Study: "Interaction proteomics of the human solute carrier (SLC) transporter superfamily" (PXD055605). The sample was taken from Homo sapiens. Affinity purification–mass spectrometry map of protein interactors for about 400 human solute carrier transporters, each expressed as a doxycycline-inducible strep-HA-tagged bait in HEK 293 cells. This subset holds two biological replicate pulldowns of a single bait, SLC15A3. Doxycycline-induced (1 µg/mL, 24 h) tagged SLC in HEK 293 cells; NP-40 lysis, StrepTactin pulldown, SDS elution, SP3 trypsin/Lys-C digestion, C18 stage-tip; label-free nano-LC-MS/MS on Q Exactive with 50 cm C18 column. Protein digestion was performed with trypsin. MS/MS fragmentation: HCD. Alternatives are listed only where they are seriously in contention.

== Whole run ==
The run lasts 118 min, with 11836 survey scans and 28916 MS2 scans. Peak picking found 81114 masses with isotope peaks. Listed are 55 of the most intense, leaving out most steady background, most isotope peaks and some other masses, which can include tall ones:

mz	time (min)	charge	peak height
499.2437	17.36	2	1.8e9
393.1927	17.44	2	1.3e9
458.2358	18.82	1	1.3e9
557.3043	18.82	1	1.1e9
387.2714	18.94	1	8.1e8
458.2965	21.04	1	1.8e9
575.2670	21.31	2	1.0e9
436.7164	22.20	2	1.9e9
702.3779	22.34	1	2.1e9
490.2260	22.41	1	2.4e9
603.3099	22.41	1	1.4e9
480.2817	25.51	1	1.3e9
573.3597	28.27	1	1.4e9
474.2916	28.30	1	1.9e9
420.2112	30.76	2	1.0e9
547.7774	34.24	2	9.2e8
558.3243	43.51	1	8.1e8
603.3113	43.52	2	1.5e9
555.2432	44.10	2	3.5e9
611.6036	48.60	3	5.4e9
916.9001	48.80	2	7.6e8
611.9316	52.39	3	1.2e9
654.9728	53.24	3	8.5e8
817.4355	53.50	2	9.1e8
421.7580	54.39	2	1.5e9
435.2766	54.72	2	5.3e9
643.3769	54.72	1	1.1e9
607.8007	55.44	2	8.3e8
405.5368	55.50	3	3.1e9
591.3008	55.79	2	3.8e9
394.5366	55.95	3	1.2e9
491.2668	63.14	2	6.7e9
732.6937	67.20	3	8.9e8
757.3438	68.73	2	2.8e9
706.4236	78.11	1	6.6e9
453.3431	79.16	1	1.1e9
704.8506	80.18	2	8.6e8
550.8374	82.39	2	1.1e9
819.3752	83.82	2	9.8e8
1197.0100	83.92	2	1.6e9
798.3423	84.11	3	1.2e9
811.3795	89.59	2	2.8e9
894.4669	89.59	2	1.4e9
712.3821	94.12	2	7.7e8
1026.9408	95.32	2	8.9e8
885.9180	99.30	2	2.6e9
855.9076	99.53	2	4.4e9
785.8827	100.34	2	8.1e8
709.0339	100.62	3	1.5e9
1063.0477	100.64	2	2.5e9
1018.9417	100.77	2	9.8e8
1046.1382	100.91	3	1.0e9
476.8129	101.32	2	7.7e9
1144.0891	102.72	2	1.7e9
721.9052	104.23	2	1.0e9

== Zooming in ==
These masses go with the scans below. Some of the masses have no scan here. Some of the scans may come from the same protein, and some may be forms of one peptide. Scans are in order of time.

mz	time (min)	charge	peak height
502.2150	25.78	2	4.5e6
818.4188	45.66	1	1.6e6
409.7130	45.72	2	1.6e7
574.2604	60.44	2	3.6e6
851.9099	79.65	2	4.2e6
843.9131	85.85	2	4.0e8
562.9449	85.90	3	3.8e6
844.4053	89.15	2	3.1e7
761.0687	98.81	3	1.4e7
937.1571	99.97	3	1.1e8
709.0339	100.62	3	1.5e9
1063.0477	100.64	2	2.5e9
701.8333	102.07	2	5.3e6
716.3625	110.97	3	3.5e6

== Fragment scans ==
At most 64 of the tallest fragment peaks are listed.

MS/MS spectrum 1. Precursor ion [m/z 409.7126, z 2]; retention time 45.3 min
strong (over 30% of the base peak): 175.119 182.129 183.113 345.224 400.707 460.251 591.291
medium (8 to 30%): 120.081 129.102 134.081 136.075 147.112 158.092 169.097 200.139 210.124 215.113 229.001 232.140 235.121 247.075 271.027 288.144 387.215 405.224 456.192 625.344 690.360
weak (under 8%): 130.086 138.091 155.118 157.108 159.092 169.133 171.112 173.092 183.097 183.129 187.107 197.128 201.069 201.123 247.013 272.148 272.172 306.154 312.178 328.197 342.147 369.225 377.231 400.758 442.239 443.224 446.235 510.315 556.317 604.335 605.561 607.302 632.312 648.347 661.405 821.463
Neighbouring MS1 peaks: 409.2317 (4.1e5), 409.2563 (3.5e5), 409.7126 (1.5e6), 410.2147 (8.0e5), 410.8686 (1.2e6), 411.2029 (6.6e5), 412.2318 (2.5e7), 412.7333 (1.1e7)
Interpreted peaks: [(157.108, "y1-H2O"), (158.092, "y1-NH3"), (171.112, "internal LG"), (175.119, "y1"), (200.139, "a2"), (210.124, "b2-H2O"), (215.113, "y2-NH3"), (232.140, "y2"), (247.075, "internal MD"), (328.197, "y3-NH3"), (342.147, "b3-NH3"), (345.224, "y3"), (400.707, "parent-H2O++"), (442.239, "y4-H2O"), (443.224, "y4-NH3"), (456.192, "b4-H2O"), (460.251, "y4"), (591.291, "y5"), (690.360, "y6")]
Candidate: QVMDLGR (confident)

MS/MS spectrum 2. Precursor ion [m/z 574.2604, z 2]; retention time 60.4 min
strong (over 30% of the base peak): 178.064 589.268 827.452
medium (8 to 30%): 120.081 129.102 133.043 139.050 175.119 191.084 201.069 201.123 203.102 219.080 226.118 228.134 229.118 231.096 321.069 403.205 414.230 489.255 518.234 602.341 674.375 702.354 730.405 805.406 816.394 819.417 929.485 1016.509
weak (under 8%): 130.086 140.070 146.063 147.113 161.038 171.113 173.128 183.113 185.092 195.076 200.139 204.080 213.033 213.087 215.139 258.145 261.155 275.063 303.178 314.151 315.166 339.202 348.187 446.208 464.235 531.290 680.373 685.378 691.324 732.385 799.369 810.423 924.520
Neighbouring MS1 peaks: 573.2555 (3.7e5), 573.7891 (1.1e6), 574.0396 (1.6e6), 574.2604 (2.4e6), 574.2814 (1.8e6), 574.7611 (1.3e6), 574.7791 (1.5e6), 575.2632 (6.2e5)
Interpreted peaks: [(133.043, "a1"), (175.119, "y1"), (303.178, "y2"), (321.069, "b2"), (339.202, "internal PQL"), (414.230, "y6++"), (489.255, "y3"), (602.341, "y4"), (730.405, "y5"), (810.423, "y6-NH3"), (827.452, "y6")]
Candidate: C[Carbamidomethyl]C[Carbamidomethyl]PQLWQR (confident)

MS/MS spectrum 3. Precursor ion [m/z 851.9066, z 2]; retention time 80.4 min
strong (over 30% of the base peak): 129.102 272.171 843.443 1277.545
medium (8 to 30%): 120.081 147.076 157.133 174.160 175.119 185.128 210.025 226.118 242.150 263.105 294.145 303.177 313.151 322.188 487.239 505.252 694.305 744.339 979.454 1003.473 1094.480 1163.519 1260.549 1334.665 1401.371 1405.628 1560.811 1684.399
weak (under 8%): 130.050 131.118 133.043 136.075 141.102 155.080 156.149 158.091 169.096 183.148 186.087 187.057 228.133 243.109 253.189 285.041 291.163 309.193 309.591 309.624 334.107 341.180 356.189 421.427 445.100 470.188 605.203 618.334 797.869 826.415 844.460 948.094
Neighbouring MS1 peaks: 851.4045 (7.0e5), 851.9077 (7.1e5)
Interpreted peaks: [(133.043, "C(cam) immonium"), (157.133, "a2"), (158.091, "y1-NH3"), (175.119, "y1"), (185.128, "b2"), (303.177, "y2"), (487.239, "y3-H2O"), (505.252, "y3"), (618.334, "y4"), (826.415, "y6-NH3"), (843.443, "y6"), (1003.473, "y7"), (1163.519, "y8"), (1277.545, "y9")]
Candidate: LALQNC[Carbamidomethyl]C[Carbamidomethyl]PQLW[Oxidation]QR (probable)

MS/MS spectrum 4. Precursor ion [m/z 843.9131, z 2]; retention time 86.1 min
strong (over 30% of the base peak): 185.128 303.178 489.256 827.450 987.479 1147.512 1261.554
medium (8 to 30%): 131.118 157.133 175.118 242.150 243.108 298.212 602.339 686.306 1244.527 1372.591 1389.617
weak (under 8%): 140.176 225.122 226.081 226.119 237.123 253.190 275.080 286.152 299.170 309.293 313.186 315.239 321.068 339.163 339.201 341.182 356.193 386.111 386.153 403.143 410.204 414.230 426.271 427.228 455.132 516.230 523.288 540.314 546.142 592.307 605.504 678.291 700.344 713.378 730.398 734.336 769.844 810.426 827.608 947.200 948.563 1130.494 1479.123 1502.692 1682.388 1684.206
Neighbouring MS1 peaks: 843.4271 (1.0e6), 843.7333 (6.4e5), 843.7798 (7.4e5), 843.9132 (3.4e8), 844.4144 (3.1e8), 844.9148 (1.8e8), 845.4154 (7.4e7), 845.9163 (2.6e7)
Against scan 3, this peptide measures about 15.99 Da lighter. The peaks in common include that scan's b2, y1 and y2. Shifted by that mass: scan 3's y3 to 489.256, y4 to 602.339, y6 to 827.450, y7 to 987.479, y8 to 1147.512.
Interpreted peaks: [(157.133, "a2"), (175.118, "y1"), (185.128, "b2"), (226.119, "internal PQ"), (242.150, "internal LQ"), (243.108, "internal QN"), (275.080, "internal NC[Carbamidomethyl]"), (286.152, "y2-NH3"), (298.212, "b3"), (303.178, "y2"), (313.186, "internal ALQ"), (321.068, "internal C[Carbamidomethyl]C[Carbamidomethyl]"), (339.201, "internal PQL"), (356.193, "internal LQN"), (414.230, "y6++"), (426.271, "b4"), (427.228, "internal ALQN"), (489.256, "y3"), (523.288, "b5-NH3"), (540.314, "b5"), (602.339, "y4"), (700.344, "b6"), (713.378, "y5-NH3"), (730.398, "y5"), (810.426, "y6-NH3"), (827.450, "y6"), (987.479, "y7"), (1130.494, "y8-NH3"), (1147.512, "y8"), (1244.527, "y9-NH3"), (1261.554, "y9"), (1372.591, "y10-NH3"), (1389.617, "y10"), (1502.692, "y11")]
Candidate: LALQNC[Carbamidomethyl]C[Carbamidomethyl]PQLWQR (confident)

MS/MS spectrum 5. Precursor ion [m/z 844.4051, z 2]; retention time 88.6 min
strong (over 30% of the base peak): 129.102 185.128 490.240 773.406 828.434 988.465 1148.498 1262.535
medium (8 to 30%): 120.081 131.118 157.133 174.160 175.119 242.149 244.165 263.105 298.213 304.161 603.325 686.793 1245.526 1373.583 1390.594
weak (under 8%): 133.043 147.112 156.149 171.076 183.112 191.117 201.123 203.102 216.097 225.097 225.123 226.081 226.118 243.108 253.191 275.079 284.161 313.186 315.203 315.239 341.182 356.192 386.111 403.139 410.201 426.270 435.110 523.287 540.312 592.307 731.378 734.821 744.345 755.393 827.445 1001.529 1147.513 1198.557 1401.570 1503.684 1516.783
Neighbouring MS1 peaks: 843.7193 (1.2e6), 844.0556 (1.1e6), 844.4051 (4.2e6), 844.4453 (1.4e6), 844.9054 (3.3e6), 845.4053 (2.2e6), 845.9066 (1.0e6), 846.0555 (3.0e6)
Against scan 4, this peptide measures about 0.98 Da heavier. The peaks in common include that scan's b2, b3, b4, b5 and y1. Shifted by that mass: scan 4's y2 to 304.161, y3 to 490.240, y4 to 603.325, y5 to 731.378, y6 to 828.434.
Interpreted peaks: [(133.043, "C(cam) immonium"), (157.133, "a2"), (175.119, "y1"), (185.128, "b2"), (226.118, "internal PQ"), (242.149, "internal LQ"), (243.108, "internal QN"), (275.079, "internal NC[Carbamidomethyl]"), (298.213, "b3"), (304.161, "y2"), (313.186, "internal ALQ"), (356.192, "internal LQN"), (403.139, "internal QNC[Carbamidomethyl]"), (426.270, "b4"), (435.110, "internal NC[Carbamidomethyl]C[Carbamidomethyl]"), (490.240, "y3"), (523.287, "b5-NH3"), (540.312, "b5"), (603.325, "y4"), (731.378, "y5"), (828.434, "y6"), (988.465, "y7"), (1148.498, "y8"), (1198.557, "b10"), (1245.526, "y9-NH3"), (1262.535, "y9"), (1373.583, "y10-NH3"), (1390.594, "y10"), (1503.684, "y11")]
Candidate: LALQNC[Carbamidomethyl]C[Carbamidomethyl]PQLWQ[Deamidated]R (confident)

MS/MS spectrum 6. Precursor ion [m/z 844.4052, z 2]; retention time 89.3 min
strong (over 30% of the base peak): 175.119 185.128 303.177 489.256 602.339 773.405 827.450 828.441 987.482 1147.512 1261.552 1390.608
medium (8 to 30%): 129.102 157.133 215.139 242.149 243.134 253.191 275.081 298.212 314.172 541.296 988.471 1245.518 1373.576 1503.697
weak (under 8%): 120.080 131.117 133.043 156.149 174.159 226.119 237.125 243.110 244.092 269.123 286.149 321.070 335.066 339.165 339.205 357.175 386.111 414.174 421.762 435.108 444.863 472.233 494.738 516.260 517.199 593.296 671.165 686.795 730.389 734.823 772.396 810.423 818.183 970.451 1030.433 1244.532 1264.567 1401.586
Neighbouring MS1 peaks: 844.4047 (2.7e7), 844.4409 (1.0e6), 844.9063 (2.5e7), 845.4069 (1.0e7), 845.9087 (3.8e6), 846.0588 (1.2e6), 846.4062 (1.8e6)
The same precursor as scan 5. A modification may sit on another residue here, which would move the fragments between the two sites. Recurring here: scan 5's b2, b3, y1, y10 and y11.
Interpreted peaks: [(133.043, "C(cam) immonium"), (157.133, "a2"), (175.119, "y1"), (185.128, "b2"), (215.139, "internal LQ[Deamidated]-CO"), (226.119, "internal PQ"), (242.149, "internal QL"), (243.134, "internal LQ[Deamidated]"), (244.092, "internal Q[Deamidated]N"), (275.081, "internal NC[Carbamidomethyl]"), (286.149, "y2-NH3"), (298.212, "b3"), (303.177, "y2"), (314.172, "internal ALQ[Deamidated]"), (321.070, "internal C[Carbamidomethyl]C[Carbamidomethyl]"), (339.205, "internal PQL"), (357.175, "internal LQ[Deamidated]N"), (435.108, "internal NC[Carbamidomethyl]C[Carbamidomethyl]"), (472.233, "y3-NH3"), (489.256, "y3"), (541.296, "b5"), (602.339, "y4"), (730.389, "y5"), (810.423, "y6-NH3"), (827.450, "y6"), (970.451, "y7-NH3"), (987.482, "y7"), (1147.512, "y8"), (1244.532, "y9-NH3"), (1261.552, "y9"), (1373.576, "y10-NH3"), (1390.608, "y10"), (1503.697, "y11")]
Candidate: LALQ[Deamidated]NC[Carbamidomethyl]C[Carbamidomethyl]PQLWQR (confident)

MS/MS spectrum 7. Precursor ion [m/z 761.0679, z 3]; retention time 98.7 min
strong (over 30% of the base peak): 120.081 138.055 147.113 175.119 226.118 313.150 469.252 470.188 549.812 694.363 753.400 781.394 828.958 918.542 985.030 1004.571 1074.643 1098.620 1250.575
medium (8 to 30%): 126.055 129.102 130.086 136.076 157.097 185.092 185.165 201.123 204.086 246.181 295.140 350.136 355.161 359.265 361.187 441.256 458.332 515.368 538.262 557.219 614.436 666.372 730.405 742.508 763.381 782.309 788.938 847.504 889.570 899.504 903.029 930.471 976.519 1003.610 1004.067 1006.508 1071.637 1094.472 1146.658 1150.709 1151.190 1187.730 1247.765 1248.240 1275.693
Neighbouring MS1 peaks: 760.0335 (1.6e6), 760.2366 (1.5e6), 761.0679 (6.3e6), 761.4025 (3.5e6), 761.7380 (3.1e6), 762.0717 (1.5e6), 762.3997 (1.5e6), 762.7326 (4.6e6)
Interpreted peaks: [(120.081, "F immonium"), (129.102, "y1-H2O"), (130.086, "y1-NH3"), (147.113, "y1"), (226.118, "internal PGA"), (246.181, "y2"), (295.140, "internal SPQ-H2O"), (313.150, "internal SPQ"), (355.161, "internal PQE"), (359.265, "y3"), (441.256, "a4"), (458.332, "y4"), (469.252, "b4"), (470.188, "internal PQED"), (538.262, "internal PQPGAS"), (666.372, "a7"), (694.363, "b7"), (753.400, "a8"), (763.381, "b8-H2O"), (781.394, "b8"), (847.504, "y7"), (918.542, "y8"), (1006.508, "b10"), (1146.658, "y10"), (1250.575, "b12"), (1275.693, "y11")]
Candidate: RSPQPGASPQEDIANFQVLVK (confident)

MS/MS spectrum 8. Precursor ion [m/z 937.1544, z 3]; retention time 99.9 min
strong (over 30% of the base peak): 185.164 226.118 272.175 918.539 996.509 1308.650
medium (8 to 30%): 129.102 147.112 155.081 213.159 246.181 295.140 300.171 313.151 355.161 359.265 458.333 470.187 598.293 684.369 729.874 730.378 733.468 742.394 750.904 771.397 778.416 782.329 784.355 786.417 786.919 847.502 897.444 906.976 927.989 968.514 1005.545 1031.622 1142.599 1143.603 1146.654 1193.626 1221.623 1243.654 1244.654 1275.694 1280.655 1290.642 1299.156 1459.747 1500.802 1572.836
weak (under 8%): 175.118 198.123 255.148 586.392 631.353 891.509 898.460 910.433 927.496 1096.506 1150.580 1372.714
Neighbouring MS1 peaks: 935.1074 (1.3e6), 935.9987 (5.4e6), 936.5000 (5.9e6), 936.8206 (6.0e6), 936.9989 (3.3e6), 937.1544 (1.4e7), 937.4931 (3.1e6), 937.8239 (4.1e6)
Interpreted peaks: [(129.102, "y1-H2O"), (147.112, "y1"), (155.081, "internal PG"), (185.164, "a2"), (198.123, "internal PQ-CO"), (213.159, "b2"), (226.118, "internal PQ"), (246.181, "y2"), (295.140, "internal SPQ-H2O"), (313.151, "internal SPQ"), (355.161, "internal PQE"), (359.265, "y3"), (458.333, "y4"), (470.187, "internal PQED"), (586.392, "y5"), (684.369, "b6"), (742.394, "y13-NH3++"), (750.904, "y13++"), (771.397, "b7"), (847.502, "y7"), (898.460, "y17-NH3++"), (906.976, "y17++"), (918.539, "y8"), (968.514, "a9"), (996.509, "b9"), (1031.622, "y9"), (1146.654, "y10"), (1150.580, "b11"), (1193.626, "a12"), (1221.623, "b12"), (1275.694, "y11"), (1280.655, "a13"), (1290.642, "b13-H2O"), (1308.650, "b13"), (1500.802, "y13")]
Candidate: VLADERSPQPGASPQEDIANFQVLVK at M+1 (confident)

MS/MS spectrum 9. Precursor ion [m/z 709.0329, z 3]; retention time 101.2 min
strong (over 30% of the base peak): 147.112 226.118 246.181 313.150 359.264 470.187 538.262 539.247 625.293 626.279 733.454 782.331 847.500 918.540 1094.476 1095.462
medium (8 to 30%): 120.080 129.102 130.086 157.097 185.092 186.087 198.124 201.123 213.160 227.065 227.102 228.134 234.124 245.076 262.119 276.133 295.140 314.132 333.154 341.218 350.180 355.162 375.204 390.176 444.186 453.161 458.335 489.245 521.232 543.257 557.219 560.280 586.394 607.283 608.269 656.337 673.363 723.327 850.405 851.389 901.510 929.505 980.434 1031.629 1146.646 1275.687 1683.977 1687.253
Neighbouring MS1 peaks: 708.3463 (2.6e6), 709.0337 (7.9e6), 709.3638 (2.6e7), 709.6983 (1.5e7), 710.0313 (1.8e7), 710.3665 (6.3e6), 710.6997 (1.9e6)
Against scan 7, this peptide measures about 156.10 Da lighter. Recurring here: that scan's y1, y2, y3, y4, y7, y8, y10 and y11. Shifted by that mass: scan 7's b4 to 313.150 (b3 here), b7 to 538.262 (b6 here), b8 to 625.293 (b7 here), b10 to 850.405 (b9 here), b12 to 1094.476 (b11 here).
Interpreted peaks: [(120.080, "F immonium"), (129.102, "y1-H2O"), (130.086, "y1-NH3"), (147.112, "y1"), (157.097, "a2"), (185.092, "b2"), (186.087, "internal AN"), (198.124, "internal PQ-CO"), (213.160, "internal VL"), (226.118, "internal PQ"), (227.065, "internal ED-H2O"), (228.134, "internal QV"), (234.124, "internal NF-CO"), (245.076, "internal ED"), (246.181, "y2"), (262.119, "internal NF"), (276.133, "internal FQ"), (295.140, "b3-H2O"), (313.150, "b3"), (333.154, "internal ANF"), (341.218, "internal QVL"), (355.162, "internal PQE"), (359.264, "y3"), (375.204, "internal FQV"), (390.176, "internal NFQ"), (458.335, "y4"), (470.187, "internal PQED"), (489.245, "internal NFQV"), (521.232, "b6-NH3"), (538.262, "b6"), (586.394, "y5"), (607.283, "b7-H2O"), (608.269, "b7-NH3"), (625.293, "b7"), (733.454, "y6"), (847.500, "y7"), (850.405, "b9"), (901.510, "y8-NH3"), (918.540, "y8"), (1031.629, "y9"), (1094.476, "b11"), (1146.646, "y10"), (1275.687, "y11")]
Candidate: SPQPGASPQEDIANFQVLVK (confident)

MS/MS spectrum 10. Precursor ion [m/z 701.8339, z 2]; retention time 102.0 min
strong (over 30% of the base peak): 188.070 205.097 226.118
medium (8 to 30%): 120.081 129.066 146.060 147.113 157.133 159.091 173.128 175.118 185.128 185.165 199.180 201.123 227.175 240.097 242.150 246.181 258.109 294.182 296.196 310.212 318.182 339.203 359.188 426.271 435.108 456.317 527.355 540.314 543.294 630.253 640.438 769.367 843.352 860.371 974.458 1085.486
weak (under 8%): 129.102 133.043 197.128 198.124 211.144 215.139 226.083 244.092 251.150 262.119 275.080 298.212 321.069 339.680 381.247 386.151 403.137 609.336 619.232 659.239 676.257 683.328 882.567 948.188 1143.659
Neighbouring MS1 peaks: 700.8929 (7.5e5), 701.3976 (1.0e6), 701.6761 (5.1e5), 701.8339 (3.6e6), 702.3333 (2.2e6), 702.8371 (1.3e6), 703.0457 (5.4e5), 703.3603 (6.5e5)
Against scan 4, the neutral mass is about 284.16 Da lighter. The peaks in common include that scan's b2, b3, b4 and b5. Shifted by that mass: scan 4's y3 to 205.097 (y1 here), y4 to 318.182 (y2 here), y6 to 543.294 (y4 here).
Interpreted peaks: [(133.043, "C(cam) immonium"), (157.133, "a2"), (159.091, "W immonium"), (185.128, "b2"), (205.097, "y1"), (298.212, "b3"), (318.182, "y2"), (339.203, "internal PQL"), (386.151, "internal C[Carbamidomethyl]PQ"), (403.137, "internal QNC[Carbamidomethyl]"), (426.271, "b4"), (435.108, "internal NC[Carbamidomethyl]C[Carbamidomethyl]"), (540.314, "b5"), (543.294, "y4"), (843.352, "b7-NH3"), (860.371, "b7"), (1085.486, "b9")]
Candidate: LALQNC[Carbamidomethyl]C[Carbamidomethyl]PQLW (confident)

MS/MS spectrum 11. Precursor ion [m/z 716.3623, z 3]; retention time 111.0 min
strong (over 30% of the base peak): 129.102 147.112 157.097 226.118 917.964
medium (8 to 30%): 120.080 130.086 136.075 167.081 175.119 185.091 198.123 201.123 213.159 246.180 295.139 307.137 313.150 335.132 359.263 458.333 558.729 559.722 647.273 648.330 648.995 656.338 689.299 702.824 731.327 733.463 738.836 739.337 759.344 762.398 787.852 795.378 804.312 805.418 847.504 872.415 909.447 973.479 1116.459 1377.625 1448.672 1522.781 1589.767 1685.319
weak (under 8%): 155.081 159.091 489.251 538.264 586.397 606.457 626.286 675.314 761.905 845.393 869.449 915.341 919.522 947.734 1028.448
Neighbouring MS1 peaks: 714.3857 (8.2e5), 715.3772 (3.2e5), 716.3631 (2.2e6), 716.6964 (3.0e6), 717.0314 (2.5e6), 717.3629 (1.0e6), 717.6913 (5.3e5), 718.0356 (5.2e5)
Relative to scan 9, the neutral mass is about 21.99 Da heavier. Recurring here: scan 9's b6, y1, y2, y3, y4, y5, y6 and y7. Moved by the same mass: scan 9's b11 to 1116.459.
Interpreted peaks: [(120.080, "F immonium"), (129.102, "y1-H2O"), (130.086, "y1-NH3"), (147.112, "y1"), (155.081, "internal PG"), (157.097, "a2"), (167.081, "b2-H2O"), (185.091, "b2"), (198.123, "internal PQ-CO"), (213.159, "internal VL"), (226.118, "internal PQ"), (246.180, "y2"), (295.139, "b3-H2O"), (313.150, "b3"), (359.263, "y3"), (458.333, "y4"), (538.264, "b6"), (586.397, "y5"), (733.463, "y6"), (761.905, "y13++"), (805.418, "y14++"), (847.504, "y7"), (869.449, "y16++"), (909.447, "y17-NH3++"), (917.964, "y17++"), (973.479, "y18-NH3++"), (1116.459, "b11"), (1522.781, "y13")]
Candidate: SPQPGASPQEDIANFQVLVK + a sodium ion in place of a proton (+21.982 Da) (site open) (probable)

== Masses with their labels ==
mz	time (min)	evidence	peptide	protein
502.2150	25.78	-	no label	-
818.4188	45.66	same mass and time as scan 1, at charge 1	QVMDLGR	SLC15A3
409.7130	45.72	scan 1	QVMDLGR	SLC15A3
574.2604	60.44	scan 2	C[Carbamidomethyl]C[Carbamidomethyl]PQLWQR	SLC15A3
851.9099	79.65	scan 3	LALQNC[Carbamidomethyl]C[Carbamidomethyl]PQLW[Oxidation]QR	SLC15A3
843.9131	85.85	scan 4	LALQNC[Carbamidomethyl]C[Carbamidomethyl]PQLWQR	SLC15A3
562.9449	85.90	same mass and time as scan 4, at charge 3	LALQNC[Carbamidomethyl]C[Carbamidomethyl]PQLWQR	SLC15A3
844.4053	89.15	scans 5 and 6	LALQNC[Carbamidomethyl]C[Carbamidomethyl]PQLWQ[Deamidated]R	SLC15A3
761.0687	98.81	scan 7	RSPQPGASPQEDIANFQVLVK	SLC15A3
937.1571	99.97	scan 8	VLADERSPQPGASPQEDIANFQVLVK at M+1	SLC15A3
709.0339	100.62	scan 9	SPQPGASPQEDIANFQVLVK	SLC15A3
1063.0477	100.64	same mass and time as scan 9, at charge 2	SPQPGASPQEDIANFQVLVK	SLC15A3
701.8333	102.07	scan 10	LALQNC[Carbamidomethyl]C[Carbamidomethyl]PQLW	SLC15A3
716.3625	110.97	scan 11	SPQPGASPQEDIANFQVLVK and a sodium ion in place of a proton (+21.982 Da), position not fixed by the fragments	SLC15A3

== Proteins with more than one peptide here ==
- Scans 1, 2, 3, 4, 5, 6, 7, 8, 9, 10 and 11: 7 peptides of Solute carrier family 15 member 3 (SLC15A3, Q8IY34). These scans cover residues 186-192, 267-279 and 290-315 of its 581 residues.